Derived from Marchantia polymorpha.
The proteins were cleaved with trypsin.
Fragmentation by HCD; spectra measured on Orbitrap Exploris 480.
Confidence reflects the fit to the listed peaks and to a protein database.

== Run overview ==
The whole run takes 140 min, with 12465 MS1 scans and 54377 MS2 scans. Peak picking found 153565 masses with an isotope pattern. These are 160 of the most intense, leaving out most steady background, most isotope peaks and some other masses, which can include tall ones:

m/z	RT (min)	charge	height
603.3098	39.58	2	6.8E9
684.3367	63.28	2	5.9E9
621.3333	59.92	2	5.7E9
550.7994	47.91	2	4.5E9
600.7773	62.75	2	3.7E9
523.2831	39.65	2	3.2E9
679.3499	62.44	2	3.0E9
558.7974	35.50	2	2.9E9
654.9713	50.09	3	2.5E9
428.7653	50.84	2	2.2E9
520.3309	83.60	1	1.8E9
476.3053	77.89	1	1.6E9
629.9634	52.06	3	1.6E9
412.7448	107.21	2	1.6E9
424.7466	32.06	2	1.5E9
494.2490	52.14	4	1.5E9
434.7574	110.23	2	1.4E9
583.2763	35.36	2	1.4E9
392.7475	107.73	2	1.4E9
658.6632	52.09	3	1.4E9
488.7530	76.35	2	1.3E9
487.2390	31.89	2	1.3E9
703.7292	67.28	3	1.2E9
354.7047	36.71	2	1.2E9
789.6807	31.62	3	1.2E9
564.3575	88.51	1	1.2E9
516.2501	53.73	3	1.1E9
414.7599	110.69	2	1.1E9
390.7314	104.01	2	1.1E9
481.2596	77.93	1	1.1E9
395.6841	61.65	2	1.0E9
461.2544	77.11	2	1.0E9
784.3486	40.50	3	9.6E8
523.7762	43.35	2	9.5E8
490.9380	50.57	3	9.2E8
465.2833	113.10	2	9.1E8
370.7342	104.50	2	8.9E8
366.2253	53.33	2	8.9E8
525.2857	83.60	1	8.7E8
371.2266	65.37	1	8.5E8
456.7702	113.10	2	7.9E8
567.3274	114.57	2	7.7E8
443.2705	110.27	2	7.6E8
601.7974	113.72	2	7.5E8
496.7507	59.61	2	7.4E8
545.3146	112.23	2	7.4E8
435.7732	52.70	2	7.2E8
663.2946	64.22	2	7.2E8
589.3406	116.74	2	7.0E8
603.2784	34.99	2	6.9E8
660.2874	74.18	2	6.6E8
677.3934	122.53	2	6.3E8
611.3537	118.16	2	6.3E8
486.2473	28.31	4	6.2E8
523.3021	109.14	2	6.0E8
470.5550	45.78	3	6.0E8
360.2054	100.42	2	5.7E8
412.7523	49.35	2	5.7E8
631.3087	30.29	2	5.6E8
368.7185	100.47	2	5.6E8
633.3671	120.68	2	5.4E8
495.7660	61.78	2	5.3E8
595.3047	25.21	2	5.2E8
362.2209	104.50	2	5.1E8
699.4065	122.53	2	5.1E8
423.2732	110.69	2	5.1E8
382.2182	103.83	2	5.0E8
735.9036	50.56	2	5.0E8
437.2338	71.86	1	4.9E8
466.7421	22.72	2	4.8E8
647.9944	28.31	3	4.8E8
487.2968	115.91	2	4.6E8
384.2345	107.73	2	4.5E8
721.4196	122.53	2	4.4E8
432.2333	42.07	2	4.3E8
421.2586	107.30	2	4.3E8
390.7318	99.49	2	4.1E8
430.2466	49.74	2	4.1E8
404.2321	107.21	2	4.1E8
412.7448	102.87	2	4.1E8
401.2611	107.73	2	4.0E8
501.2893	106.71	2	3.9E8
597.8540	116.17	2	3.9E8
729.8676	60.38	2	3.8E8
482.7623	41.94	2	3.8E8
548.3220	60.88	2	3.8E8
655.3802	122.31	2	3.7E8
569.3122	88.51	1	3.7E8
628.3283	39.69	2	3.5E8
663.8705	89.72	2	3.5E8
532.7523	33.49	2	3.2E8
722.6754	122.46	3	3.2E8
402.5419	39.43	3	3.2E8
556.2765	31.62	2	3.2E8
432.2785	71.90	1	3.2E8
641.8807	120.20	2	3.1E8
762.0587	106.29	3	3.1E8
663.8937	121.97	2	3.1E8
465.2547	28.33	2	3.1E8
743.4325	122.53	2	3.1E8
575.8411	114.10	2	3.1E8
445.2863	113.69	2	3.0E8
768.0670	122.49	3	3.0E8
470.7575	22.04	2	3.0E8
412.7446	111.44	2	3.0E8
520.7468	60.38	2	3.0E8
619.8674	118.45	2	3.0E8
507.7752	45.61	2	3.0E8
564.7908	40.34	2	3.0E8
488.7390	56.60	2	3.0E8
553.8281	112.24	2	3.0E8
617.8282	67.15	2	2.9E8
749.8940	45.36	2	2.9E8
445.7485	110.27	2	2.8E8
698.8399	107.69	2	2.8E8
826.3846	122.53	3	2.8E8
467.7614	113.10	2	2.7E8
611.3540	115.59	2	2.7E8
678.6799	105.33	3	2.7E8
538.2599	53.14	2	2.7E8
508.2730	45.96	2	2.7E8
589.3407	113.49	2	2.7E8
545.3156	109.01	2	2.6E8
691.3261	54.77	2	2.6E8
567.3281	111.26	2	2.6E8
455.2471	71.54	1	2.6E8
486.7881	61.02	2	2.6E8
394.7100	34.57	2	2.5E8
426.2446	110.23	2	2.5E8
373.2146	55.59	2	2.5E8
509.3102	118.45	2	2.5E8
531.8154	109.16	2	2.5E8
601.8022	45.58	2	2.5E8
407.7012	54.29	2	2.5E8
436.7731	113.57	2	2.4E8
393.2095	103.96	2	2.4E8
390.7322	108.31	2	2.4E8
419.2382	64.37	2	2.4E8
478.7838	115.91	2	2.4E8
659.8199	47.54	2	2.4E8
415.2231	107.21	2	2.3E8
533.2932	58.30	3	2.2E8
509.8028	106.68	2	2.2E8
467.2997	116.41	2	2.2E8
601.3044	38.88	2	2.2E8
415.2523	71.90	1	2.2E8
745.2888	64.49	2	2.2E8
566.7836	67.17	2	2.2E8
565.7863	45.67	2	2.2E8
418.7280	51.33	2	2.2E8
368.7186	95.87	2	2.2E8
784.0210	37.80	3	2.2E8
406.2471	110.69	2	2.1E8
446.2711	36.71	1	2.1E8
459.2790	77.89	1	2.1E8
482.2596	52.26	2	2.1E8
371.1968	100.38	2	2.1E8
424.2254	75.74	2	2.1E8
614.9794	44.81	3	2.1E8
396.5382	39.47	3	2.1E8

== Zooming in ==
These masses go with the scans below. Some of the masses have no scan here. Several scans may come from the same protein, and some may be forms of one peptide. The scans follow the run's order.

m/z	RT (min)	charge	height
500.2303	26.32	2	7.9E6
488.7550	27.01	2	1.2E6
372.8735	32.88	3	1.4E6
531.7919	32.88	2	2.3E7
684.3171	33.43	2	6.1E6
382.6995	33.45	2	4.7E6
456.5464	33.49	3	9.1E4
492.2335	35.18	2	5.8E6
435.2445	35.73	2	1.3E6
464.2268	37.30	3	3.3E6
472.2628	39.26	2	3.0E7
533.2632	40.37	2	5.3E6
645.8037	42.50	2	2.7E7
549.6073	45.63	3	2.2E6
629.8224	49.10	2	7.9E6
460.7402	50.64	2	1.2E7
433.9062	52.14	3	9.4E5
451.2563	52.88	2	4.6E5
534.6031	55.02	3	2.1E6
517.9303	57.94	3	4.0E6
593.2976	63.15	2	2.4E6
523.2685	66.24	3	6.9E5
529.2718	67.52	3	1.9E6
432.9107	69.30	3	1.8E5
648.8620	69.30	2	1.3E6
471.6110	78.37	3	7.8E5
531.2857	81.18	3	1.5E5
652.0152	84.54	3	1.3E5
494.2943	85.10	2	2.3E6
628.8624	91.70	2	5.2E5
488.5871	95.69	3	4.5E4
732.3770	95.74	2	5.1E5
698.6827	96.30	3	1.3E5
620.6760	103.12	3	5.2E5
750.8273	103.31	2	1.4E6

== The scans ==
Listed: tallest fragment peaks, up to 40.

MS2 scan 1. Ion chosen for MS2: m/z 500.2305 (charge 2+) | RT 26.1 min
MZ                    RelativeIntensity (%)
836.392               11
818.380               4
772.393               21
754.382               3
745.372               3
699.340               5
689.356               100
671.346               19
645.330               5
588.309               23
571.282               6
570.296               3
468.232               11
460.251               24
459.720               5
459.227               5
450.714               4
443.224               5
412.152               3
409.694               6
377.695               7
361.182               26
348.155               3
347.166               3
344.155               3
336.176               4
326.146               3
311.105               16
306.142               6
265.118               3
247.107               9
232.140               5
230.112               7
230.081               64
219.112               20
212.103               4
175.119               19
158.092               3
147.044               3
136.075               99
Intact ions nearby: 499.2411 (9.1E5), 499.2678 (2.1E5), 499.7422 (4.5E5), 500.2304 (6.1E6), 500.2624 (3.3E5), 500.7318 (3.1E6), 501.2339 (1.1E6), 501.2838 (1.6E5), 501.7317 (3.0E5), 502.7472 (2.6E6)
Suggested sequence: YM[Oxidation]TQVGER
Confidence: 0.99
Annotation: Imm-Y = 136.075, y_1-17 = 158.092, y_1 = 175.119, int TQ-18 = 212.103, int TQ = 230.112, b_2-64 = 247.107, b_2 = 311.105, y_6-18^2 = 336.176, y_3-17 = 344.155, b_3-64 = 348.155, y_3 = 361.182, y_7-18^2 = 409.694, b_3 = 412.152, y_4-17 = 443.224, y_4 = 460.251, precursor-64^2 = 468.232, y_5-18 = 570.296, y_5-17 = 571.282, y_5 = 588.309, y_6-18 = 671.346, y_6 = 689.356, y_7-64 = 772.393, y_7-18 = 818.380, y_7 = 836.392

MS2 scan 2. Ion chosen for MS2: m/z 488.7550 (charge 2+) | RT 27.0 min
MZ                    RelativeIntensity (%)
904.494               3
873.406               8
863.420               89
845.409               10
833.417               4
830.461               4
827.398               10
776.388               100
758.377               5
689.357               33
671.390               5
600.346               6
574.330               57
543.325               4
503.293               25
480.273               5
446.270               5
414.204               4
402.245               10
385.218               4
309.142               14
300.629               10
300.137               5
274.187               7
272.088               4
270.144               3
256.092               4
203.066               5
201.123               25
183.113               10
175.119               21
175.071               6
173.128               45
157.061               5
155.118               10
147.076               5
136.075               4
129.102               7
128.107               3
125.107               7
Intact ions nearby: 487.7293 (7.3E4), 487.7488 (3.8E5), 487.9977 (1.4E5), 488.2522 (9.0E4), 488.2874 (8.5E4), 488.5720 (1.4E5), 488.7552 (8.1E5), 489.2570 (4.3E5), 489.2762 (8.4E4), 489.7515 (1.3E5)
Suggested sequence: LSSDATQVR
Confidence: 0.99
Annotation: int SS-28 = 147.076, int SS-18 = 157.061, a_2 = 173.128, int SS = 175.071, y_1 = 175.119, b_2-18 = 183.113, b_2 = 201.123, int SD = 203.066, b_3-18 = 270.144, y_2 = 274.187, y_3-17 = 385.218, y_3 = 402.245, y_4 = 503.293, y_5 = 574.330, y_6 = 689.357, y_7-18 = 758.377, y_7 = 776.388, y_8-18 = 845.409, y_8 = 863.420

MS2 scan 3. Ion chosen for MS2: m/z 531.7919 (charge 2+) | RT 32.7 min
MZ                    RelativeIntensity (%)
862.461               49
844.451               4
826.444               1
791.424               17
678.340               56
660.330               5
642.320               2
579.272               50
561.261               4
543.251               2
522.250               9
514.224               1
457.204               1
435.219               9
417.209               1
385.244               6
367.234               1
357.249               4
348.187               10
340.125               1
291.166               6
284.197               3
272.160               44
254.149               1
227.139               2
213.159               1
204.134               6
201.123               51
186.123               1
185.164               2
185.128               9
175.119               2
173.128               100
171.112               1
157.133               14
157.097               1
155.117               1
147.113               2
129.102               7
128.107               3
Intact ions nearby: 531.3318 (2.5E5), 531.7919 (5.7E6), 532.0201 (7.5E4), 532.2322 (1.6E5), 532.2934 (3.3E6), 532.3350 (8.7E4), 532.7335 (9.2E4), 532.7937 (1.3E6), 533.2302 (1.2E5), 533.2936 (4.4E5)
Suggested sequence: TVAIVGSSGSGK
Confidence: 0.90
Could also be: TVALVGSSGSGK 0.10
Leucine and isoleucine cannot be told apart here.
Annotation (best match): y_1-18 = 129.102, y_1 = 147.113, int VG = 157.097, int AI-28 = 157.133, int VA = 171.112, a_2 = 173.128, int AI = 185.128, int IV-28 = 185.164, y_2-18 = 186.123, b_2 = 201.123, y_2 = 204.134, int IV = 213.159, b_3-18 = 254.149, b_3 = 272.160, int VAI = 284.197, y_3 = 291.166, y_4 = 348.187, a_4 = 357.249, b_4-18 = 367.234, b_4 = 385.244, y_5-18 = 417.209, y_5 = 435.219, y_6 = 522.250, y_7-18 = 561.261, y_7 = 579.272, y_8-18 = 660.330, y_8 = 678.340, y_9 = 791.424, y_10-18 = 844.451, y_10 = 862.461

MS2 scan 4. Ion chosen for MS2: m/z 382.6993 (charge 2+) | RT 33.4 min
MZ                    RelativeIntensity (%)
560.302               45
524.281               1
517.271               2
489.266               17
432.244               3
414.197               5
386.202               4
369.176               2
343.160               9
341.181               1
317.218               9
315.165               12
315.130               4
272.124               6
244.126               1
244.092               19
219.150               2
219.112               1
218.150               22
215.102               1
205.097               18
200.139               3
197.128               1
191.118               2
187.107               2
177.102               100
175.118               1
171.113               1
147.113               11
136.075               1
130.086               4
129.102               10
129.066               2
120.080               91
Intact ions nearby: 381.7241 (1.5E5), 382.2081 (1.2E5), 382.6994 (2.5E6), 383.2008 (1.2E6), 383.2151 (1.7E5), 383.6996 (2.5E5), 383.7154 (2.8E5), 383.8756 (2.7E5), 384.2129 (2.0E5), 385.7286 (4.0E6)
Suggested sequence: GFAGDVAK
Confidence: 0.99
Annotation: Imm-F = 120.080, int AG = 129.066, y_1-18 = 129.102, y_1-17 = 130.086, y_1 = 147.113, int VA = 171.113, a_2 = 177.102, int DV-28 = 187.107, int FA-28 = 191.118, y_2-18 = 200.139, b_2 = 205.097, int DV = 215.102, y_2 = 218.150, int FA = 219.112, int AGD = 244.092, int GDV = 272.124, y_3 = 317.218, int AGDV = 343.160, y_4 = 432.244, y_5 = 489.266, y_6 = 560.302

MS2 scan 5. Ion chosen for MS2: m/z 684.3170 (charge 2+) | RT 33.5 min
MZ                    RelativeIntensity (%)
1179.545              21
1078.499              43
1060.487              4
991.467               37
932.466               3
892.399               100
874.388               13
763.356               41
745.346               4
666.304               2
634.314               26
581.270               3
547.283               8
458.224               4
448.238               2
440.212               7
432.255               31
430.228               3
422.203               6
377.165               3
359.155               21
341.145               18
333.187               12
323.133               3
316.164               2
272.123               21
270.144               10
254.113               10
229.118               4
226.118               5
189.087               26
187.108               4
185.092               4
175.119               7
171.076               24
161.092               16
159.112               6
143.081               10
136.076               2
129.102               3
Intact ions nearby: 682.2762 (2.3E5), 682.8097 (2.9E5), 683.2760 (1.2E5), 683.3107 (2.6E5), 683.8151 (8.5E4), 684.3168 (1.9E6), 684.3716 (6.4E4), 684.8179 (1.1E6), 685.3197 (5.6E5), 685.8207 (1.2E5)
Suggested sequence: STTSVEESDVGTR
Confidence: 0.99
Annotation: int SV-28 = 159.112, a_2 = 161.092, b_2-18 = 171.076, y_1 = 175.119, int SV = 187.108, b_2 = 189.087, int VE = 229.118, b_3-18 = 272.123, y_3-17 = 316.164, y_3 = 333.187, b_4-18 = 359.155, b_4 = 377.165, y_4 = 432.255, b_5-18 = 458.224, y_5 = 547.283, y_11-18^2 = 581.270, y_6 = 634.314, y_7-18 = 745.346, y_7 = 763.356, y_8-18 = 874.388, y_8 = 892.399, y_9 = 991.467, y_10-18 = 1060.487, y_10 = 1078.499, y_11 = 1179.545

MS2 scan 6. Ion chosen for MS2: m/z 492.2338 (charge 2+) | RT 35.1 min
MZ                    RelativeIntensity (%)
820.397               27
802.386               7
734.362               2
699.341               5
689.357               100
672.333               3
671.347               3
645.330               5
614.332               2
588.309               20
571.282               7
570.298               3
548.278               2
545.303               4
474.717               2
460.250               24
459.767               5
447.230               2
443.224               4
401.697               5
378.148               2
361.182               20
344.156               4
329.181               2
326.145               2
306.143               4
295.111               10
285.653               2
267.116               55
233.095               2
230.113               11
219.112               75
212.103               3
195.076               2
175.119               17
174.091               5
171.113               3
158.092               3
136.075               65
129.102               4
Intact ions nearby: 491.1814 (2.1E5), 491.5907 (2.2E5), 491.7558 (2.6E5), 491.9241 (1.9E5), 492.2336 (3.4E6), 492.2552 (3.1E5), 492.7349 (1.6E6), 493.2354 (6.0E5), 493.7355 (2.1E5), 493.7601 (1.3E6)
Against scan 1, the neutral mass is about 15.99 Da lighter. The peaks in common include scan 1's y_1, y_3, y_4, y_5 and y_6. Moved by the same mass: that scan's b_2 to 295.111, y_7 to 820.397.
Suggested sequence: YMTQVGER
Confidence: 0.99
Annotation: Imm-Y = 136.075, y_1-17 = 158.092, y_1 = 175.119, int TQ-18 = 212.103, int TQ = 230.113, int MT = 233.095, a_2 = 267.116, y_5-18^2 = 285.653, b_2 = 295.111, int TQV = 329.181, y_3-17 = 344.156, y_3 = 361.182, b_3-18 = 378.148, y_7-18^2 = 401.697, y_4-17 = 443.224, y_4 = 460.250, y_5-18 = 570.298, y_5-17 = 571.282, y_5 = 588.309, y_6-18 = 671.347, y_6-17 = 672.333, y_6 = 689.357, y_7-18 = 802.386, y_7 = 820.397

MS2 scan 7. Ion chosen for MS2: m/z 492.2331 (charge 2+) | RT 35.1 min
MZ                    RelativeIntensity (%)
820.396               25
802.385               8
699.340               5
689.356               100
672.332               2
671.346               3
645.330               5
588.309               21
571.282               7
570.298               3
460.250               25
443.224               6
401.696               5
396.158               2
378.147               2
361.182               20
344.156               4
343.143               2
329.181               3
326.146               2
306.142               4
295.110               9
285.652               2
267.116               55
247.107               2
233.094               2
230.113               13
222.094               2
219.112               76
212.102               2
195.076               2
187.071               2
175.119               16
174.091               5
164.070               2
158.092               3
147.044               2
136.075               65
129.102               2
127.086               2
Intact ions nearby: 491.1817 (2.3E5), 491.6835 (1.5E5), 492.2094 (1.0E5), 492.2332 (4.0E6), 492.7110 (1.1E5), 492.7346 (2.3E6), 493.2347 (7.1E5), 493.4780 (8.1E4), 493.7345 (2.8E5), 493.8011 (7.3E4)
The same precursor as scan 6 and at about the same time. Recurring here: scan 6's b_2, y_1, y_3, y_4, y_5, y_6 and y_7.
Suggested sequence: YMTQVGER
Confidence: 0.99
Annotation: Imm-Y = 136.075, y_1-17 = 158.092, y_1 = 175.119, int GE = 187.071, int TQ-18 = 212.102, int TQ = 230.113, int MT = 233.094, a_2 = 267.116, y_5-18^2 = 285.652, b_2 = 295.110, int TQV = 329.181, y_3-17 = 344.156, y_3 = 361.182, b_3-18 = 378.147, b_3 = 396.158, y_7-18^2 = 401.696, y_4-17 = 443.224, y_4 = 460.250, y_5-18 = 570.298, y_5-17 = 571.282, y_5 = 588.309, y_6-18 = 671.346, y_6-17 = 672.332, y_6 = 689.356, y_7-18 = 802.385, y_7 = 820.396

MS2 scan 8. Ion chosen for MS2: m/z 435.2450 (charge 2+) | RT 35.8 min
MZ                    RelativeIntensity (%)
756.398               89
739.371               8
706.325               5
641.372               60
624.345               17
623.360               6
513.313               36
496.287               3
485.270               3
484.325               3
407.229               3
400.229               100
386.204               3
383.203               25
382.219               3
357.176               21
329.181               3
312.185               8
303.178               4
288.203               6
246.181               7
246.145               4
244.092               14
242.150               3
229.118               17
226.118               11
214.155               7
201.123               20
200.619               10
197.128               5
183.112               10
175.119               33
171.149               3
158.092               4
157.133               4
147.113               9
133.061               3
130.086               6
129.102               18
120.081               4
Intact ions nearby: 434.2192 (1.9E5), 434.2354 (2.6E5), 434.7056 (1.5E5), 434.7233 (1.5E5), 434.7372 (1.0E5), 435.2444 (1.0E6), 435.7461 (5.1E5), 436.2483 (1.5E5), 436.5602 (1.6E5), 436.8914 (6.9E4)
Suggested sequence: IDQLPQR
Confidence: 0.99
Annotation: y_1-17 = 158.092, y_1 = 175.119, a_2 = 201.123, int QL-28 = 214.155, int PQ = 226.118, b_2 = 229.118, int QL = 242.150, int DQ = 244.092, y_2 = 303.178, a_3 = 329.181, b_3 = 357.176, y_3-18 = 382.219, y_3-17 = 383.203, y_3 = 400.229, y_4-17 = 496.287, y_4 = 513.313, y_5-17 = 624.345, y_5 = 641.372, y_6-17 = 739.371, y_6 = 756.398

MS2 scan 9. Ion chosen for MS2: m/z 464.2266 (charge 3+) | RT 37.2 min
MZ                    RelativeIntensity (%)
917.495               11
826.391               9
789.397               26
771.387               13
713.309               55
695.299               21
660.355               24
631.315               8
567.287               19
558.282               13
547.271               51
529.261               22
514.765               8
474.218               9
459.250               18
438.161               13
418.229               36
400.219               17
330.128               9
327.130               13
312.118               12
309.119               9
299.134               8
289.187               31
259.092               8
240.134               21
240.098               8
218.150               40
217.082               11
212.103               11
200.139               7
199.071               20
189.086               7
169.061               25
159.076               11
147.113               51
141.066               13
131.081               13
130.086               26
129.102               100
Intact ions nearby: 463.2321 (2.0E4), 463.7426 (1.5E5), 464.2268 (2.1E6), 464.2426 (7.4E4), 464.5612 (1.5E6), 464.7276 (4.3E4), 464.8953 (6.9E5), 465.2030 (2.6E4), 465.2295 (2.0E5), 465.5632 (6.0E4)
Suggested sequence: EGASEKEIEEAAK
Confidence: 0.99
Annotation: y_1-18 = 129.102, y_1-17 = 130.086, y_1 = 147.113, a_2 = 159.076, b_2-18 = 169.061, int SE-28 = 189.086, int SE-18 = 199.071, y_2-18 = 200.139, int SE = 217.082, y_2 = 218.150, b_3-18 = 240.098, int EE = 259.092, y_3 = 289.187, int EEA-18 = 312.118, b_4-18 = 327.130, int EEA = 330.128, y_4-18 = 400.219, y_4 = 418.229, y_8^2 = 459.250, int SEKE = 474.218, y_9-18^2 = 514.765, y_5-18 = 529.261, y_5 = 547.271, y_10-18^2 = 558.282, y_10^2 = 567.287, y_12^2 = 631.315, y_6 = 660.355, b_7-18 = 713.309, y_7-18 = 771.387, y_7 = 789.397, b_8-18 = 826.391, y_8 = 917.495

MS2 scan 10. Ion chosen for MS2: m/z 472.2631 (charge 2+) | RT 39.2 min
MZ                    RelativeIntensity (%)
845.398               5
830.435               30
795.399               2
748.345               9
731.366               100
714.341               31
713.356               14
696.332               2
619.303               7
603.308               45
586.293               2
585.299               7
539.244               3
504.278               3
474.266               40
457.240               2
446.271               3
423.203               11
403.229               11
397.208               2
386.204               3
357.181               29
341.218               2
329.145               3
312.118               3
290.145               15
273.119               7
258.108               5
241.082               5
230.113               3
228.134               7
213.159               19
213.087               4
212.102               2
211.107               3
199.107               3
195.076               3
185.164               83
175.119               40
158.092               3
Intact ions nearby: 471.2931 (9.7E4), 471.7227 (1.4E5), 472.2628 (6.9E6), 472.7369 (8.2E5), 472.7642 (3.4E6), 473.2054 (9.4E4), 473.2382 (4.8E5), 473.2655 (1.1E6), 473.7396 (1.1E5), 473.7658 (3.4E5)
Suggested sequence: IVQEALDR
Confidence: 0.90
Could also be: IVQEAIDR 0.10
Leucine and isoleucine cannot be told apart here.
Annotation (best match): y_1-17 = 158.092, y_1 = 175.119, a_2 = 185.164, b_2 = 213.159, int VQ = 228.134, int QE-28 = 230.113, int QE = 258.108, y_2-17 = 273.119, y_2 = 290.145, int QEA = 329.145, b_3 = 341.218, y_6-18^2 = 357.181, y_3-17 = 386.204, y_3 = 403.229, y_4-17 = 457.240, y_4 = 474.266, y_5-18 = 585.299, y_5 = 603.308, y_6-18 = 713.356, y_6-17 = 714.341, y_6 = 731.366, y_7 = 830.435

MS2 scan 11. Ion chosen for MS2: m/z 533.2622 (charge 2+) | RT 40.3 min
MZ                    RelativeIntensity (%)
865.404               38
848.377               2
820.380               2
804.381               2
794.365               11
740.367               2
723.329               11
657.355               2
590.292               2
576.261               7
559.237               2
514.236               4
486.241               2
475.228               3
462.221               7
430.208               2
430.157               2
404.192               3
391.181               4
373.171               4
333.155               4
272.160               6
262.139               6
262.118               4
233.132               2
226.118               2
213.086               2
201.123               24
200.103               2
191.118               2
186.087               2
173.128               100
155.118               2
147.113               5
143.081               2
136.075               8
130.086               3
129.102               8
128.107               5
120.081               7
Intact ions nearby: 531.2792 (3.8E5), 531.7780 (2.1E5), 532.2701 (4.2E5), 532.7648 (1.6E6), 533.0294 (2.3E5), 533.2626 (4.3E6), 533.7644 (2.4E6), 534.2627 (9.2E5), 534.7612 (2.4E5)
Suggested sequence: TVAAFNAEDK
Confidence: 0.99
Annotation: Imm-F = 120.081, y_1-18 = 129.102, y_1-17 = 130.086, int AA = 143.081, y_1 = 147.113, a_2 = 173.128, int NA = 186.087, b_2 = 201.123, int FN = 262.118, y_2 = 262.139, b_3 = 272.160, int AFN = 333.155, y_3-18 = 373.171, y_3 = 391.181, int AAFN = 404.192, int NAED = 430.157, y_4 = 462.221, y_5-17 = 559.237, y_5 = 576.261, y_6 = 723.329, y_7 = 794.365, b_8 = 804.381, y_8-17 = 848.377, y_8 = 865.404

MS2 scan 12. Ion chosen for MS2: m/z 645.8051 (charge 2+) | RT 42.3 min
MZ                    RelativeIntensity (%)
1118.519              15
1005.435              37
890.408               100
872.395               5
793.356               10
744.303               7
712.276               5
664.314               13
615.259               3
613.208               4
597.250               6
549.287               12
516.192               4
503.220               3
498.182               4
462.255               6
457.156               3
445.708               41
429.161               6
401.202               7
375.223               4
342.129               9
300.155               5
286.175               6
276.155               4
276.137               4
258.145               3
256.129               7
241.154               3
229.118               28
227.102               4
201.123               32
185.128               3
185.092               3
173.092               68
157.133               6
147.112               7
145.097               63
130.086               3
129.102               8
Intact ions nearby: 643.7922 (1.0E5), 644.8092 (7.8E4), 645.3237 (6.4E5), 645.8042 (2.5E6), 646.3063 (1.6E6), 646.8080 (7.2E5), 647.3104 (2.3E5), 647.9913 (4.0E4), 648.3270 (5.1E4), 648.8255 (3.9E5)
Suggested sequence: TAIDPEDSSVEK
Confidence: 0.99
Annotation: y_1-18 = 129.102, y_1-17 = 130.086, a_2 = 145.097, y_1 = 147.112, int AI-28 = 157.133, b_2 = 173.092, int AI = 185.128, int ID-28 = 201.123, int PE = 227.102, int ID = 229.118, y_2-18 = 258.145, y_2 = 276.155, b_3 = 286.175, int AID = 300.155, int DPE = 342.129, y_3 = 375.223, b_4 = 401.202, int PEDS = 429.161, y_8^2 = 445.708, int DPED = 457.156, y_4 = 462.255, y_9^2 = 503.220, int PEDSS = 516.192, y_5 = 549.287, int PEDSSV = 615.259, y_6 = 664.314, y_7 = 793.356, y_8-18 = 872.395, y_8 = 890.408, y_9 = 1005.435, y_10 = 1118.519

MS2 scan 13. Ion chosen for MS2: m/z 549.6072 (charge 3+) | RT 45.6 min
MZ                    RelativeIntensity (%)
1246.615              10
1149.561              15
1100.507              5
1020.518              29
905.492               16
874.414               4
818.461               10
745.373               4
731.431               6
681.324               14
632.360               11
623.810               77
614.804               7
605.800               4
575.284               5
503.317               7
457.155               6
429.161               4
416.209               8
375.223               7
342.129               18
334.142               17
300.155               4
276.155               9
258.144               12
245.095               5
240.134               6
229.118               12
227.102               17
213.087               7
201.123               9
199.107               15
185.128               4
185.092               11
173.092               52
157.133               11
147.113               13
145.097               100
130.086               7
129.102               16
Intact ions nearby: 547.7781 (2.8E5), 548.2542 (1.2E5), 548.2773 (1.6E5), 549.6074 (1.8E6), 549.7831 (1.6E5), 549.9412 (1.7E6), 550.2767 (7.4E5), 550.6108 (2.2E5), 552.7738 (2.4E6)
Compared with scan 12, the neutral mass is about 356.20 Da heavier. The peaks in common include scan 12's b_2, y_1, y_2 and y_3. Shifted by that mass: that scan's y_4 to 818.461 (y_7 here), y_5 to 905.492 (y_8 here), y_6 to 1020.518 (y_9 here), y_7 to 1149.561 (y_10 here), y_8 to 1246.615 (y_11 here).
Suggested sequence: TAIDPEDSSVEKVEK
Confidence: 0.99
Annotation: y_1-18 = 129.102, y_1-17 = 130.086, a_2 = 145.097, y_1 = 147.113, int AI-28 = 157.133, b_2 = 173.092, int DP-28 = 185.092, int AI = 185.128, int PE-28 = 199.107, int ID-28 = 201.123, int DP = 213.087, int PE = 227.102, int ID = 229.118, y_2-18 = 258.144, y_2 = 276.155, int AID = 300.155, int DPE = 342.129, y_3 = 375.223, int PEDS = 429.161, int DPED = 457.155, y_4 = 503.317, y_10^2 = 575.284, y_11-18^2 = 614.804, y_11^2 = 623.810, y_5 = 632.360, y_12^2 = 681.324, y_6 = 731.431, y_7 = 818.461, y_8 = 905.492, y_9 = 1020.518, y_10 = 1149.561, y_11 = 1246.615

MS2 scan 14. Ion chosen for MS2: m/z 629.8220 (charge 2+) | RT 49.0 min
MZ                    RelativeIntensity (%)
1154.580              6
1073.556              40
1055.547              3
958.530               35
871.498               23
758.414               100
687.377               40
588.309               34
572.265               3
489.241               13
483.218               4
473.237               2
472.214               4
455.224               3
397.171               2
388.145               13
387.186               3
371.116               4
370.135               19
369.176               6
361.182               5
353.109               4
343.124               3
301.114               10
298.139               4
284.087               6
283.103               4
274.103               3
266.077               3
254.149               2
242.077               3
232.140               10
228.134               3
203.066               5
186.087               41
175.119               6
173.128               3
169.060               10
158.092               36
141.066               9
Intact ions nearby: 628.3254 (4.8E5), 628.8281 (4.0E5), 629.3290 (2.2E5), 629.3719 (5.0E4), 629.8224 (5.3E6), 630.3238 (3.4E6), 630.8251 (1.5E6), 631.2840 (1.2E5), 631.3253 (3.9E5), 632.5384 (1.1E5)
Suggested sequence: NADSIAVVQEGR
Confidence: 0.99
Annotation: a_2 = 158.092, b_2-17 = 169.060, y_1 = 175.119, b_2 = 186.087, int DS = 203.066, int VQ = 228.134, y_2 = 232.140, int ADS = 274.103, b_3-18 = 283.103, b_3-17 = 284.087, b_3 = 301.114, y_3 = 361.182, b_4-18 = 370.135, b_4-17 = 371.116, int ADSI = 387.186, b_4 = 388.145, y_4-17 = 472.214, b_5-18 = 483.218, y_4 = 489.241, b_6 = 572.265, y_5 = 588.309, y_6 = 687.377, y_7 = 758.414, y_8 = 871.498, y_9 = 958.530, y_10-18 = 1055.547, y_10 = 1073.556

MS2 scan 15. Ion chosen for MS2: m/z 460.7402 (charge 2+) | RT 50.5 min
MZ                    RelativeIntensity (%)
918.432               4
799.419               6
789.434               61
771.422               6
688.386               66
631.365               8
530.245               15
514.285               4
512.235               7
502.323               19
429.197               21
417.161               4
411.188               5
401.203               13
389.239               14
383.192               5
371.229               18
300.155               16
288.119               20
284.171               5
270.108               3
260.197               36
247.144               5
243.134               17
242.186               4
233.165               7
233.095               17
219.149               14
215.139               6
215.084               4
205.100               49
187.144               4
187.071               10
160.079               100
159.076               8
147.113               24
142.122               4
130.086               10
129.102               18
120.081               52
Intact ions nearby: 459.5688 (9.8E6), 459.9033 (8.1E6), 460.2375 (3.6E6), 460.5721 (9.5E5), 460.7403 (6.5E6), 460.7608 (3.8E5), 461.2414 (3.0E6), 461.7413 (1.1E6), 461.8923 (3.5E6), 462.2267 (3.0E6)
Suggested sequence: MTGEIELK
Confidence: 0.99
Annotation: y_1-18 = 129.102, y_1-17 = 130.086, y_1 = 147.113, int TG = 159.076, int GE = 187.071, a_2 = 205.100, b_2-18 = 215.084, int EI-28 = 215.139, b_2 = 233.095, y_2-18 = 242.186, int EI = 243.134, y_2 = 260.197, int TGE-18 = 270.108, int TGE = 288.119, int GEI = 300.155, y_3-18 = 371.229, y_3 = 389.239, int TGEI = 401.203, int GEIE = 429.197, y_4 = 502.323, y_5 = 631.365, y_6 = 688.386, y_7-18 = 771.422, y_7 = 789.434

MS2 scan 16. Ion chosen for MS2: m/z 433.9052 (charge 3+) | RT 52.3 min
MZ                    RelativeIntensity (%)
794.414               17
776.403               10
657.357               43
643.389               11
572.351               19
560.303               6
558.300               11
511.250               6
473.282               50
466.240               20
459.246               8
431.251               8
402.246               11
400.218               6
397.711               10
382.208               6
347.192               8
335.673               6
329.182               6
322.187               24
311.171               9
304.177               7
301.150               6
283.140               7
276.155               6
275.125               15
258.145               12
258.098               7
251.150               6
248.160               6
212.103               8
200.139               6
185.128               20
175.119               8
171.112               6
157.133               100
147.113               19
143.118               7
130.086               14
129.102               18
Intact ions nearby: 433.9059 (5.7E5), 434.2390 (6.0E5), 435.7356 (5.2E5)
Suggested sequence: ATQVAGEAVANIR
Confidence: 0.99
Annotation: y_1 = 175.119, b_3-18 = 283.140, b_3 = 301.150, int TQV-18 = 311.171, int TQV = 329.182, b_4-18 = 382.208, b_4 = 400.218, y_3 = 402.246, y_4 = 473.282, b_6-17 = 511.250, y_5 = 572.351, y_6 = 643.389

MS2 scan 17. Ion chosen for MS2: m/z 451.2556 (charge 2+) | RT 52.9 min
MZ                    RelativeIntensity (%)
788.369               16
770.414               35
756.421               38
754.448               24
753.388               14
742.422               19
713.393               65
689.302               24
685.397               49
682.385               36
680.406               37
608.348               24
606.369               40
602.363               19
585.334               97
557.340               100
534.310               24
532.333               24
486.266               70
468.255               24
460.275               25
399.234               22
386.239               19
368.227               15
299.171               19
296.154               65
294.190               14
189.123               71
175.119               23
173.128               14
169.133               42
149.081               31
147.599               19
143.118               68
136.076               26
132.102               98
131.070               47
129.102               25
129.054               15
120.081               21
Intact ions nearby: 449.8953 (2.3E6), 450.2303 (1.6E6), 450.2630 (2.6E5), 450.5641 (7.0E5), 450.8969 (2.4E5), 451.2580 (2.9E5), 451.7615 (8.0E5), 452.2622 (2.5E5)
Suggested sequence: RLESVQGL
Confidence: 0.99
Annotation: y_1 = 132.102, y_2 = 189.123, y_3-18 = 299.171, b_3 = 399.234, b_4-18 = 468.255, b_4 = 486.266, a_5 = 557.340, b_5 = 585.334, a_6 = 685.397, b_6 = 713.393, a_7 = 742.422, b_7-17 = 753.388, b_7 = 770.414

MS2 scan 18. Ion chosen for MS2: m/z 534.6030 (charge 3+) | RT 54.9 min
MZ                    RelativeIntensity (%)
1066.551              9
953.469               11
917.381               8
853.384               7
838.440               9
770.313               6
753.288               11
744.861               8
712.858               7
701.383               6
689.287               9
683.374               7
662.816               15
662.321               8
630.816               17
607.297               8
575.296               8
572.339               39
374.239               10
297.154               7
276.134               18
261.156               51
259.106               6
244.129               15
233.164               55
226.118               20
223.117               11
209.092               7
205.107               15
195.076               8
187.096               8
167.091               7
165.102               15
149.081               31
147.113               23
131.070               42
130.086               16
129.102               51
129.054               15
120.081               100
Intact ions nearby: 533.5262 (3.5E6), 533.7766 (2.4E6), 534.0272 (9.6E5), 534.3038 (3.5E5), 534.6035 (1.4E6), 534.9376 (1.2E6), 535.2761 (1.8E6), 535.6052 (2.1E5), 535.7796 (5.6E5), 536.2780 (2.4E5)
Suggested sequence: IFQM[Oxidation]IDHEPTINK
Confidence: 0.99
Annotation: Imm-F = 120.081, y_1-18 = 129.102, y_1-17 = 130.086, y_1 = 147.113, a_2 = 233.164, y_2-17 = 244.129, int FQ = 276.134, y_3 = 374.239, y_5 = 572.339, y_10-64^2 = 575.296, y_10^2 = 607.297, b_11-18^2 = 662.321, b_11-17^2 = 662.816, y_6-18 = 683.374, y_6 = 701.383, y_12-64^2 = 712.858, y_12^2 = 744.861, y_7 = 838.440, y_8 = 953.469, y_9 = 1066.551

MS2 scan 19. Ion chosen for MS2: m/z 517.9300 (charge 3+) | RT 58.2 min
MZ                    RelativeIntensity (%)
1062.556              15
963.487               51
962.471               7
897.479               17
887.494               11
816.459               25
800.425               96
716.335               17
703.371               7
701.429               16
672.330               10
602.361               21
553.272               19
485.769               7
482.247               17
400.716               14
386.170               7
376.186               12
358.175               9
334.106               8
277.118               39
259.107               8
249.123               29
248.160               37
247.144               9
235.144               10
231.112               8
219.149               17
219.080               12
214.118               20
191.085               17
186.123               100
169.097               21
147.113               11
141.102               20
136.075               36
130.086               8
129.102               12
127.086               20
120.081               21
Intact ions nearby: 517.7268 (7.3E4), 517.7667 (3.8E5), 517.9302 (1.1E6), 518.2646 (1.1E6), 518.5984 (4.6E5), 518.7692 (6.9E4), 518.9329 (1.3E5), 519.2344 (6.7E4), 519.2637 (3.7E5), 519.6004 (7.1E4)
Suggested sequence: NVEFVYPSRPDTK
Confidence: 0.99
Annotation: Imm-F = 120.081, y_1-18 = 129.102, y_1-17 = 130.086, Imm-Y = 136.075, y_1 = 147.113, a_2 = 186.123, b_2 = 214.118, int FV-28 = 219.149, int FV = 247.144, y_2 = 248.160, int EF-28 = 249.123, int EF-18 = 259.107, int EF = 277.118, int VEF-18 = 358.175, int VEF = 376.186, y_7^2 = 400.716, y_8^2 = 482.247, int PSRPD = 553.272, y_6 = 703.371, y_7 = 800.425, y_8 = 963.487, y_9 = 1062.556

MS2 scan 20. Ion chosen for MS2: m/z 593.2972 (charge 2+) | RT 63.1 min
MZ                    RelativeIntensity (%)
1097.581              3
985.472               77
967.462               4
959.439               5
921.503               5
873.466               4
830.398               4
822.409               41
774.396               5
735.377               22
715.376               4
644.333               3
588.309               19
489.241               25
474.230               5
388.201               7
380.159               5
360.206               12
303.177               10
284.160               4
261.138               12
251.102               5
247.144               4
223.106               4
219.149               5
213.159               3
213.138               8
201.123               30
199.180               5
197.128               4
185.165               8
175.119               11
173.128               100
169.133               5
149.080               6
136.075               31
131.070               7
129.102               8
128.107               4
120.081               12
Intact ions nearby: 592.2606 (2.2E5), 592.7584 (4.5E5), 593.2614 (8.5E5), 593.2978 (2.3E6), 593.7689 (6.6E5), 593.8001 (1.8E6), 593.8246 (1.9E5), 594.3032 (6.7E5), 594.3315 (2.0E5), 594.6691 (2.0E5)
Suggested sequence: TVYSFVGEQR
Confidence: 0.99
Annotation: Imm-F = 120.081, Imm-Y = 136.075, a_2 = 173.128, y_1 = 175.119, b_2 = 201.123, int FV-28 = 219.149, int YS-28 = 223.106, int FV = 247.144, int YS = 251.102, y_2 = 303.177, y_4 = 489.241, y_5 = 588.309, y_6 = 735.377, y_7 = 822.409, y_8-18 = 967.462, y_8 = 985.472

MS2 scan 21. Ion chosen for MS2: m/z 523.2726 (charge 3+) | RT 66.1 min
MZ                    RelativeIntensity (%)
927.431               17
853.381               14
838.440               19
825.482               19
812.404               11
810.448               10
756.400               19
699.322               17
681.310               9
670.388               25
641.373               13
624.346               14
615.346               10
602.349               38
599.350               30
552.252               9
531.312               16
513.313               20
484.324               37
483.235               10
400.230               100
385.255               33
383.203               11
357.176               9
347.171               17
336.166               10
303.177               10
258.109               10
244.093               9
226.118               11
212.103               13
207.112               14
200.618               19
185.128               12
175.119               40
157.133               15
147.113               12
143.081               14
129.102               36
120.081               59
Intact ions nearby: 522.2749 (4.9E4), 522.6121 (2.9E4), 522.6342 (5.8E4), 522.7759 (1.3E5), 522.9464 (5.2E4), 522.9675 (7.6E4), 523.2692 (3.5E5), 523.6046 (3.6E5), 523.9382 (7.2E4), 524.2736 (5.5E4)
Against scan 8, the neutral mass is about 698.32 Da heavier. The peaks in common include scan 8's y_1, y_2, y_3, y_4, y_5 and y_6. Shifted by that mass: that scan's b_2 to 927.431 (b_9 here).
Suggested sequence: AANAHSFIDQLPQR
Confidence: 0.90
Annotation: Imm-F = 120.081, b_2 = 143.081, y_1 = 175.119, y_3^2 = 200.618, int PQ = 226.118, int DQ = 244.093, y_2 = 303.177, int IDQ = 357.176, y_3-17 = 383.203, y_3 = 400.230, y_4 = 513.313, b_6 = 552.252, y_5-17 = 624.346, y_5 = 641.373, b_7-18 = 681.310, b_7 = 699.322, y_6 = 756.400, b_8 = 812.404, b_9 = 927.431

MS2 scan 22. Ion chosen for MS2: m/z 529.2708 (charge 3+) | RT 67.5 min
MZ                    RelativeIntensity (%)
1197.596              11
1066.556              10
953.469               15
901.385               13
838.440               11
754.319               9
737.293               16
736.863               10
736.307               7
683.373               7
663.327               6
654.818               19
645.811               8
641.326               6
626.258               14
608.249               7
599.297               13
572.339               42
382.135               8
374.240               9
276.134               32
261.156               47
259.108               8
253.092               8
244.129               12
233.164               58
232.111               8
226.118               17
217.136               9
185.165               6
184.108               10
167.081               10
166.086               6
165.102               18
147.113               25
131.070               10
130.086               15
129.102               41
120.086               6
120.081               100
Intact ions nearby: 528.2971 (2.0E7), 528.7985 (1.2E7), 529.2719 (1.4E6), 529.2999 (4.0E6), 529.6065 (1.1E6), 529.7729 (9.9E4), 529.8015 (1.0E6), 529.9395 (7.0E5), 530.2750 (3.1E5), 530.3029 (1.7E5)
Relative to scan 18, this peptide measures about 16.00 Da lighter. Recurring here: that scan's y_1, y_3, y_5, y_7, y_8 and y_9. Shifted by that mass, divided by the ion's charge: scan 18's y_10^2 to 599.297, y_12^2 to 736.863.
Suggested sequence: IFQMIDHEPTINK
Confidence: 0.99
Annotation: Imm-F = 120.081, y_1-18 = 129.102, y_1-17 = 130.086, y_1 = 147.113, a_2 = 233.164, y_2-17 = 244.129, int DH = 253.092, b_2 = 261.156, int FQ = 276.134, y_3 = 374.240, int DHE = 382.135, y_5 = 572.339, y_10^2 = 599.297, b_11-17^2 = 654.818, b_11^2 = 663.327, y_6-18 = 683.373, y_12^2 = 736.863, y_7 = 838.440, y_8 = 953.469, y_9 = 1066.556, y_10 = 1197.596

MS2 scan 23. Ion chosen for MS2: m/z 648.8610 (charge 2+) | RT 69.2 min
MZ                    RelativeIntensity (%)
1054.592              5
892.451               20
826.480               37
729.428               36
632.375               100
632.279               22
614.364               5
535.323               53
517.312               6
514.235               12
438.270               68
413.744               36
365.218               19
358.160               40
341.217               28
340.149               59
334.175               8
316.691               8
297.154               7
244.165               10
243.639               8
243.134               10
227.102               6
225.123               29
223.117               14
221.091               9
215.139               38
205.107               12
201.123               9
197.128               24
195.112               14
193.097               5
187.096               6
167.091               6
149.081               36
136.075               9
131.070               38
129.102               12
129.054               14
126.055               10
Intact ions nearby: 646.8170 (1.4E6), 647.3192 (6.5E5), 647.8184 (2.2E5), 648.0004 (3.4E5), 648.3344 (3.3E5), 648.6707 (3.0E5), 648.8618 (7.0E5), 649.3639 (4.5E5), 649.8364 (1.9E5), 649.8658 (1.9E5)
Suggested sequence: EIDLPPPPPPPK
Confidence: 0.99
Annotation: y_1-18 = 129.102, int PP = 195.112, a_2 = 215.139, b_2-18 = 225.123, b_2 = 243.134, y_2 = 244.165, y_6^2 = 316.691, b_3-18 = 340.149, y_3 = 341.217, b_3 = 358.160, y_7^2 = 365.218, y_8^2 = 413.744, y_4 = 438.270, y_5 = 535.323, y_6 = 632.375, y_7 = 729.428, y_8 = 826.480, y_10 = 1054.592

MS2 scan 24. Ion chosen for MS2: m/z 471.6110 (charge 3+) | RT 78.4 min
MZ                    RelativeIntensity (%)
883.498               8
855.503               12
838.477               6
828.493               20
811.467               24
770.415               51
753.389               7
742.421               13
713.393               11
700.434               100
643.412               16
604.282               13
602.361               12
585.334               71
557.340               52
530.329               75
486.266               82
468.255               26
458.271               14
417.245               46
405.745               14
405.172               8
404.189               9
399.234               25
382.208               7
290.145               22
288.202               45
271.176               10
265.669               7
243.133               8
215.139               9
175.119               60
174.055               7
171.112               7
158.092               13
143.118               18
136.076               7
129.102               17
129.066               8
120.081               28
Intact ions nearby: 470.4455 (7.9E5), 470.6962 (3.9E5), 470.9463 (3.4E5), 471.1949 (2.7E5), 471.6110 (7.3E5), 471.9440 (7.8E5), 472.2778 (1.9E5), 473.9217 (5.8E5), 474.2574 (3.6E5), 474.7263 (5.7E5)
Against scan 17, the neutral mass is about 511.31 Da heavier. The peaks in common include that scan's b_3, b_4, b_5, b_6 and b_7. Moved by the same mass: that scan's y_1 to 643.412 (y_5 here), y_2 to 700.434 (y_6 here).
Suggested sequence: RLESVQGLIELR
Confidence: 0.99
Annotation: int GL-28 = 143.118, y_1-17 = 158.092, int GL = 171.112, y_1 = 175.119, int LE-28 = 215.139, int LE = 243.133, y_4^2 = 265.669, y_2-17 = 271.176, y_2 = 288.202, b_3-17 = 382.208, b_3 = 399.234, y_7-18^2 = 405.745, y_3 = 417.245, a_4 = 458.271, b_4-18 = 468.255, b_4 = 486.266, y_4 = 530.329, a_5 = 557.340, b_5 = 585.334, y_5 = 643.412, y_6 = 700.434, b_6 = 713.393, a_7 = 742.421, b_7-17 = 753.389, b_7 = 770.415, y_7-17 = 811.467, y_7 = 828.493, a_8 = 855.503, b_8 = 883.498

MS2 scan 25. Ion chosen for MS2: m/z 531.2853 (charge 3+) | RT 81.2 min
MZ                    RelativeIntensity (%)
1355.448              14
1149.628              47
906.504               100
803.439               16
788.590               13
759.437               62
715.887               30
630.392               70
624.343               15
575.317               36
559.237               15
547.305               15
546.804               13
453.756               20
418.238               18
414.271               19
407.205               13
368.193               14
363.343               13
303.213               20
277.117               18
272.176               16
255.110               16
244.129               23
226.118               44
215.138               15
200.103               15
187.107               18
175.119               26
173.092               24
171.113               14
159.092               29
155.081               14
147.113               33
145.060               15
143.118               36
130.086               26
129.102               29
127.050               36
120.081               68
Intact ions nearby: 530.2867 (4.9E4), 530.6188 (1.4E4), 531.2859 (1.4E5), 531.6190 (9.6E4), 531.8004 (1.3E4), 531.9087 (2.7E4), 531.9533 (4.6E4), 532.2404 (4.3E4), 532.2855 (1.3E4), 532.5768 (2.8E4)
Suggested sequence: GSQAVGSVFEVLDRK
Confidence: 0.99
Annotation: Imm-F = 120.081, b_2-18 = 127.050, y_1-18 = 129.102, y_1-17 = 130.086, int AV-28 = 143.118, b_2 = 145.060, y_1 = 147.113, int AV = 171.113, int SV = 187.107, int QA = 200.103, int VGS-18 = 226.118, int VGS = 244.129, b_3-18 = 255.110, int FE = 277.117, y_2 = 303.213, y_3 = 418.238, y_7^2 = 453.756, y_9^2 = 546.804, y_9^2 iso1 = 547.305, y_10^2 = 575.317, y_5 = 630.392, y_13-17^2 = 715.887, y_6 = 759.437, y_7 = 906.504, y_10 = 1149.628

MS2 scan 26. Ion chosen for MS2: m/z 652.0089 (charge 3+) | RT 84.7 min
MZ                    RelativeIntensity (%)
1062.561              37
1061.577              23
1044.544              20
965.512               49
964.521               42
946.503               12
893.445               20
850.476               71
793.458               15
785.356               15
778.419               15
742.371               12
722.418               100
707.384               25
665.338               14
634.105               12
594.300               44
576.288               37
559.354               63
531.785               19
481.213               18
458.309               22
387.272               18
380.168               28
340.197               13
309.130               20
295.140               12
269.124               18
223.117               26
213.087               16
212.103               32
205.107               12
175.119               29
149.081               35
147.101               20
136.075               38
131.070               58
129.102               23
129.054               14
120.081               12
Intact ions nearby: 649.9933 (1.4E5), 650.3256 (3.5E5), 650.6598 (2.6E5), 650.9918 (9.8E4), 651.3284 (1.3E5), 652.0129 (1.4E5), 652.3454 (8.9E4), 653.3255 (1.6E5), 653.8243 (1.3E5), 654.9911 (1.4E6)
Suggested sequence: GNHATLIADPNGAYTALVR
Confidence: 0.99
Annotation: Imm-Y = 136.075, y_1 = 175.119, int PN = 212.103, int DP = 213.087, int PNG = 269.124, b_3 = 309.130, b_4 = 380.168, y_3 = 387.272, y_4 = 458.309, b_5 = 481.213, y_5 = 559.354, b_6-18 = 576.288, b_6 = 594.300, b_7 = 707.384, y_6 = 722.418, b_8 = 778.419, y_7 = 793.458, y_8 = 850.476, b_9 = 893.445, y_9-18 = 946.503, y_9 = 964.521, y_10-17 = 1044.544, y_10 = 1061.577

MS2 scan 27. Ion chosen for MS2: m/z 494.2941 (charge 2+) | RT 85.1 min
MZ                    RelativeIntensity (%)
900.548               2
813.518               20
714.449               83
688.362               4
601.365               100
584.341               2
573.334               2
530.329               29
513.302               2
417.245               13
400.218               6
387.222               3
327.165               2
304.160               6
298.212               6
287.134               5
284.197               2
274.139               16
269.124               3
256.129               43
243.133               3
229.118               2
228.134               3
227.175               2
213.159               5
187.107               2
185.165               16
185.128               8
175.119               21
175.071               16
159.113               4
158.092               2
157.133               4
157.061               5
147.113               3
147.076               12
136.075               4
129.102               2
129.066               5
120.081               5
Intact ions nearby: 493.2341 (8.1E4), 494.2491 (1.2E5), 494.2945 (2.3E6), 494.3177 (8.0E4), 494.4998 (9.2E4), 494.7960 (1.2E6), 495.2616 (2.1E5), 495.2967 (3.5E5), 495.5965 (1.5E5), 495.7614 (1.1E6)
Suggested sequence: SSVIALLER
Confidence: 0.99
Annotation: a_2 = 147.076, b_2-18 = 157.061, int IA-28 = 157.133, y_1-17 = 158.092, int SV-28 = 159.113, b_2 = 175.071, y_1 = 175.119, int IA = 185.128, int VI-28 = 185.165, int SV = 187.107, int VI = 213.159, int LL = 227.175, int LE = 243.133, b_3-18 = 256.129, b_3 = 274.139, int VIA = 284.197, y_2-17 = 287.134, int IAL = 298.212, y_2 = 304.160, b_4 = 387.222, y_3-17 = 400.218, y_3 = 417.245, y_4-17 = 513.302, y_4 = 530.329, y_5-17 = 584.341, y_5 = 601.365, y_6 = 714.449, y_7 = 813.518, y_8 = 900.548

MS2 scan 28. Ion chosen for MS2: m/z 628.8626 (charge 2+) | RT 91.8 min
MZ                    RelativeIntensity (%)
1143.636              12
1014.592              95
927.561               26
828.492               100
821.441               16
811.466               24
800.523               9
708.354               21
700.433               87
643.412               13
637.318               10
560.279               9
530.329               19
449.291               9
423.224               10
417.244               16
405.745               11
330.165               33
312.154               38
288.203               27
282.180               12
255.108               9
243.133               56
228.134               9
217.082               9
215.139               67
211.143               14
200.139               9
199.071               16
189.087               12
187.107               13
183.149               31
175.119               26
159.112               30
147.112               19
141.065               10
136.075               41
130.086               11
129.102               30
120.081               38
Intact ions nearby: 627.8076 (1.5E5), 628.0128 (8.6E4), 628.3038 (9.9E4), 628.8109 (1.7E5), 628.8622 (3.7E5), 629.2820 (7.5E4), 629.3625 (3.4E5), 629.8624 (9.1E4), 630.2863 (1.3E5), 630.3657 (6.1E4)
Compared with scan 24, this peptide measures about 156.10 Da lighter. Recurring here: that scan's y_1, y_2, y_3, y_4, y_5, y_6 and y_7. Shifted by that mass: scan 24's b_3 to 243.133 (b_2 here), b_4 to 330.165 (b_3 here).
Suggested sequence: LESVQGLIELR
Confidence: 0.99
Annotation: int SV-28 = 159.112, y_1 = 175.119, int SV = 187.107, int ES-28 = 189.087, int ES-18 = 199.071, int VQ-28 = 200.139, a_2 = 215.139, int ES = 217.082, int VQ = 228.134, b_2 = 243.133, y_2 = 288.203, b_3-18 = 312.154, b_3 = 330.165, y_7-18^2 = 405.745, y_3 = 417.244, y_4 = 530.329, y_5 = 643.412, y_6 = 700.433, y_7-17 = 811.466, y_7 = 828.492, y_8 = 927.561, y_9 = 1014.592, y_10 = 1143.636

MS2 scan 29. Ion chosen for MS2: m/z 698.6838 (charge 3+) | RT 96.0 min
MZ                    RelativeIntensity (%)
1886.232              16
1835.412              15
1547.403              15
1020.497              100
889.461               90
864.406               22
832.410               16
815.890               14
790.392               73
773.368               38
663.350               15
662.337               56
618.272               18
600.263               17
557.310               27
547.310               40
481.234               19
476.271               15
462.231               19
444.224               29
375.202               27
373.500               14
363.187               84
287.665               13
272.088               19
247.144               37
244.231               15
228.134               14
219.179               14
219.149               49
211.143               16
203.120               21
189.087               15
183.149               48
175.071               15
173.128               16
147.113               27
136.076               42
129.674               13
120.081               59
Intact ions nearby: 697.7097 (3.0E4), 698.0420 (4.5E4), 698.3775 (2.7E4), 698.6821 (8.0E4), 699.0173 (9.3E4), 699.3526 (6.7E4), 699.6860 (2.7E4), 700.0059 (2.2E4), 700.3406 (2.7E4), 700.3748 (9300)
Suggested sequence: FVQSISSDPLMVQDAISEK
Confidence: 0.99
Annotation: Imm-F = 120.081, y_1 = 147.113, int SS = 175.071, int PL-28 = 183.149, int PL = 211.143, a_2 = 219.149, int VQ = 228.134, b_2 = 247.144, y_3 = 363.187, b_3 = 375.202, b_4-18 = 444.224, b_4 = 462.231, y_4 = 476.271, y_5 = 547.310, b_5-18 = 557.310, y_6 = 662.337, y_7-17 = 773.368, y_7 = 790.392, b_8 = 864.406, y_8 = 889.461, y_9 = 1020.497

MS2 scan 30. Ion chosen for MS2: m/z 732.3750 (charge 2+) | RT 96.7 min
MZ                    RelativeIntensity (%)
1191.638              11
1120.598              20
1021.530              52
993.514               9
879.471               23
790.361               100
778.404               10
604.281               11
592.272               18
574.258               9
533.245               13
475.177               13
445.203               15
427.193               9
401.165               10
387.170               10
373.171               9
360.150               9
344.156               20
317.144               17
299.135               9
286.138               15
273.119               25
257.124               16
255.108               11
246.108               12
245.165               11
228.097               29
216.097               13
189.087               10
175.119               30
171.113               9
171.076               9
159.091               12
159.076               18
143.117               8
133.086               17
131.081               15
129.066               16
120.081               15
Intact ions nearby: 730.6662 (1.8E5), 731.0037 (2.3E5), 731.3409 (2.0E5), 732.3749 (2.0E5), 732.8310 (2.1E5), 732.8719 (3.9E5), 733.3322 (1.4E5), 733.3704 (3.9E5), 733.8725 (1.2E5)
Relative to scan 25, the neutral mass is about 128.10 Da lighter. Moved by the same mass: that scan's y_2 to 175.119 (y_1 here), y_7 to 778.404 (y_6 here), y_10 to 1021.530 (y_9 here).
Suggested sequence: GSQAVGSVFEVLDR
Confidence: 0.90
Annotation: Imm-F = 120.081, y_1 = 175.119, b_3-18 = 255.108, b_3 = 273.119, b_4 = 344.156, y_6 = 778.404, y_9 = 1021.530, y_10 = 1120.598, y_11 = 1191.638

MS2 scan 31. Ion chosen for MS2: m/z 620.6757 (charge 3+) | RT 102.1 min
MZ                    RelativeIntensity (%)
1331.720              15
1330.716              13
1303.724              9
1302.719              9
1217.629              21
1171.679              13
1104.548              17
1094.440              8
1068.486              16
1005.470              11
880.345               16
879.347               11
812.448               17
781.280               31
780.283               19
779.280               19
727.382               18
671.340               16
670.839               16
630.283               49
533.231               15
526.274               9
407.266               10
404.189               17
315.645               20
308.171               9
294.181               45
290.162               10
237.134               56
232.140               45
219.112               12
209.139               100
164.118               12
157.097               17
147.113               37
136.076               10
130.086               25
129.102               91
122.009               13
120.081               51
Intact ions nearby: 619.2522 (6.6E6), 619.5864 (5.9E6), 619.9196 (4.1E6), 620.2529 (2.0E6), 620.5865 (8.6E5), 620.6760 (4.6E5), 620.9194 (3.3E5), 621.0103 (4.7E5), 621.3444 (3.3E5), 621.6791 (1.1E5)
Suggested sequence: HVAFAYPSRPDVIIFK
Confidence: 0.99
Annotation: Imm-F = 120.081, y_1-18 = 129.102, y_1-17 = 130.086, Imm-Y = 136.076, y_1 = 147.113, a_2 = 209.139, int AF = 219.112, b_2 = 237.134, b_3-18 = 290.162, y_2 = 294.181, b_3 = 308.171, y_3 = 407.266, b_5 = 526.274, b_12^2 = 670.839, b_12^2 iso1 = 671.340, b_13^2 = 727.382, y_14^2 = 812.448, y_10 = 1171.679
Looks chimeric with: GVSGSC[Methylthio]NIDVVC[Methylthio]PEGDGR, charge 3, m/z 619.25; its peaks: b_2 = 157.097, y_2 = 232.140, y_4 = 404.189, y_5 = 533.231, y_6 = 630.283, y_7 = 779.280

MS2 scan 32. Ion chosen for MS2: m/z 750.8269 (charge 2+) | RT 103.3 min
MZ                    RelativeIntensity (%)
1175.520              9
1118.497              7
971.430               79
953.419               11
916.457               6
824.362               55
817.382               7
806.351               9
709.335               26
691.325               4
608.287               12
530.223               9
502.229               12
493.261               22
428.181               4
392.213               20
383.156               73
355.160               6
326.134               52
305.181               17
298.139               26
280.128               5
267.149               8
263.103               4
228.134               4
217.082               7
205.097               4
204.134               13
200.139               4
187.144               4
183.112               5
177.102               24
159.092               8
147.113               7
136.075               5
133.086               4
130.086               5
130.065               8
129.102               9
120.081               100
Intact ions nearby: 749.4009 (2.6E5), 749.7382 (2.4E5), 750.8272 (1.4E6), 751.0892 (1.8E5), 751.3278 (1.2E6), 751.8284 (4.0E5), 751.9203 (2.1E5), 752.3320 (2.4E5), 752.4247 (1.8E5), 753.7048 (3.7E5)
Suggested sequence: [Gln->pyro-Glu]-QDVGFFDTDTSTGK
Confidence: 0.99
Annotation: Imm-F = 120.081, y_1-18 = 129.102, y_1-17 = 130.086, y_1 = 147.113, int GF-28 = 177.102, y_2 = 204.134, int GF = 205.097, int DT = 217.082, int FD = 263.103, a_3 = 298.139, y_3 = 305.181, b_3 = 326.134, a_4 = 355.160, b_4 = 383.156, y_4 = 392.213, y_5 = 493.261, a_5 = 502.229, b_5 = 530.223, y_6 = 608.287, y_7-18 = 691.325, y_7 = 709.335, y_8-18 = 806.351, y_8 = 824.362, y_9-18 = 953.419, y_9 = 971.430, y_10 = 1118.497, y_11 = 1175.520

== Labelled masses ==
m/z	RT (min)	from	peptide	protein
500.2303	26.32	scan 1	YM[Oxidation]TQVGER	Uncharacterized protein (A0AAF6AZU5)
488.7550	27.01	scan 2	LSSDATQVR	Uncharacterized protein (A0AAF6AZU5)
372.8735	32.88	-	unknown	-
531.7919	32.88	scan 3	TVAIVGSSGSGK	Uncharacterized protein (A0AAF6AZU5)
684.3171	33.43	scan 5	STTSVEESDVGTR	Uncharacterized protein (A0AAF6AZU5)
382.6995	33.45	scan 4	GFAGDVAK	Uncharacterized protein (A0AAF6AZU5)
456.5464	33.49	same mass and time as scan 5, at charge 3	STTSVEESDVGTR	Uncharacterized protein (A0AAF6AZU5)
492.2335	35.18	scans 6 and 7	YMTQVGER	Uncharacterized protein (A0AAF6AZU5)
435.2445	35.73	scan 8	IDQLPQR	Uncharacterized protein (A0AAF6AZU5)
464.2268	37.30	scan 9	EGASEKEIEEAAK	Uncharacterized protein (A0AAF6AZU5)
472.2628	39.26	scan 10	IVQEALDR	Uncharacterized protein (A0AAF6AZU5)
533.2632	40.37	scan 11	TVAAFNAEDK	Uncharacterized protein (A0AAF6AZU5)
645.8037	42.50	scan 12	TAIDPEDSSVEK	Uncharacterized protein (A0AAF6AZU5)
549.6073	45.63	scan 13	TAIDPEDSSVEKVEK	Uncharacterized protein (A0AAF6AZU5)
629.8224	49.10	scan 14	NADSIAVVQEGR	Uncharacterized protein (A0AAF6AZU5)
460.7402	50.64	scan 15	MTGEIELK	Uncharacterized protein (A0AAF6AZU5)
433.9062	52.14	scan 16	ATQVAGEAVANIR	Uncharacterized protein (A0AAF6AZU5)
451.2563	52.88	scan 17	RLESVQGL	Uncharacterized protein (A0AAF6AZU5)
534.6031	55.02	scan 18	IFQM[Oxidation]IDHEPTINK	Uncharacterized protein (A0AAF6AZU5)
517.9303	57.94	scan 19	NVEFVYPSRPDTK	Uncharacterized protein (A0AAF6AZU5)
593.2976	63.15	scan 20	TVYSFVGEQR	Uncharacterized protein (A0AAF6AZU5)
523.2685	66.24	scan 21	AANAHSFIDQLPQR	Uncharacterized protein (A0AAF6AZU5)
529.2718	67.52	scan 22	IFQMIDHEPTINK	Uncharacterized protein (A0AAF6AZU5)
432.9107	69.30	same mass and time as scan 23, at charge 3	EIDLPPPPPPPK	Uncharacterized protein (A0AAF6AZU5)
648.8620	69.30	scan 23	EIDLPPPPPPPK	Uncharacterized protein (A0AAF6AZU5)
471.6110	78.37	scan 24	RLESVQGLIELR	Uncharacterized protein (A0AAF6AZU5)
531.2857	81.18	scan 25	GSQAVGSVFEVLDRK	Uncharacterized protein (A0AAF6AZU5)
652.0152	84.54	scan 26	GNHATLIADPNGAYTALVR	Uncharacterized protein (A0AAF6AZU5)
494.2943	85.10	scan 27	SSVIALLER	Uncharacterized protein (A0AAF6AZU5)
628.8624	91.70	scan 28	LESVQGLIELR	Uncharacterized protein (A0AAF6AZU5)
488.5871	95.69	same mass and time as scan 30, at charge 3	GSQAVGSVFEVLDR	Uncharacterized protein (A0AAF6AZU5)
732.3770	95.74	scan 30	GSQAVGSVFEVLDR	Uncharacterized protein (A0AAF6AZU5)
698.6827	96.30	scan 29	FVQSISSDPLMVQDAISEK	Uncharacterized protein (A0AAF6AZU5)
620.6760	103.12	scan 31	HVAFAYPSRPDVIIFK	Uncharacterized protein (A0AAF6AZU5)
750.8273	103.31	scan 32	[Gln->pyro-Glu]-QDVGFFDTDTSTGK	Uncharacterized protein (A0AAF6AZU5)

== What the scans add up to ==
- Scans 1, 2, 3, 4, 5, 6, 7, 8, 9, 10, 11, 12, 13, 14, 15, 16, 17, 18, 19, 20, 21, 22, 23, 24, 25, 26, 27, 28, 29, 30, 31 and 32: 29 peptides of Uncharacterized protein (Mp_3g11830, A0AAF6AZU5). These scans cover residues 175-207, 281-290, 383-395, 402-426, 440-451, 511-545, 586-593, 612-623, 628-646, 701-725, 848-856, 911-918, 923-945, 1031-1084 and 1107-1115 of its 1309 residues.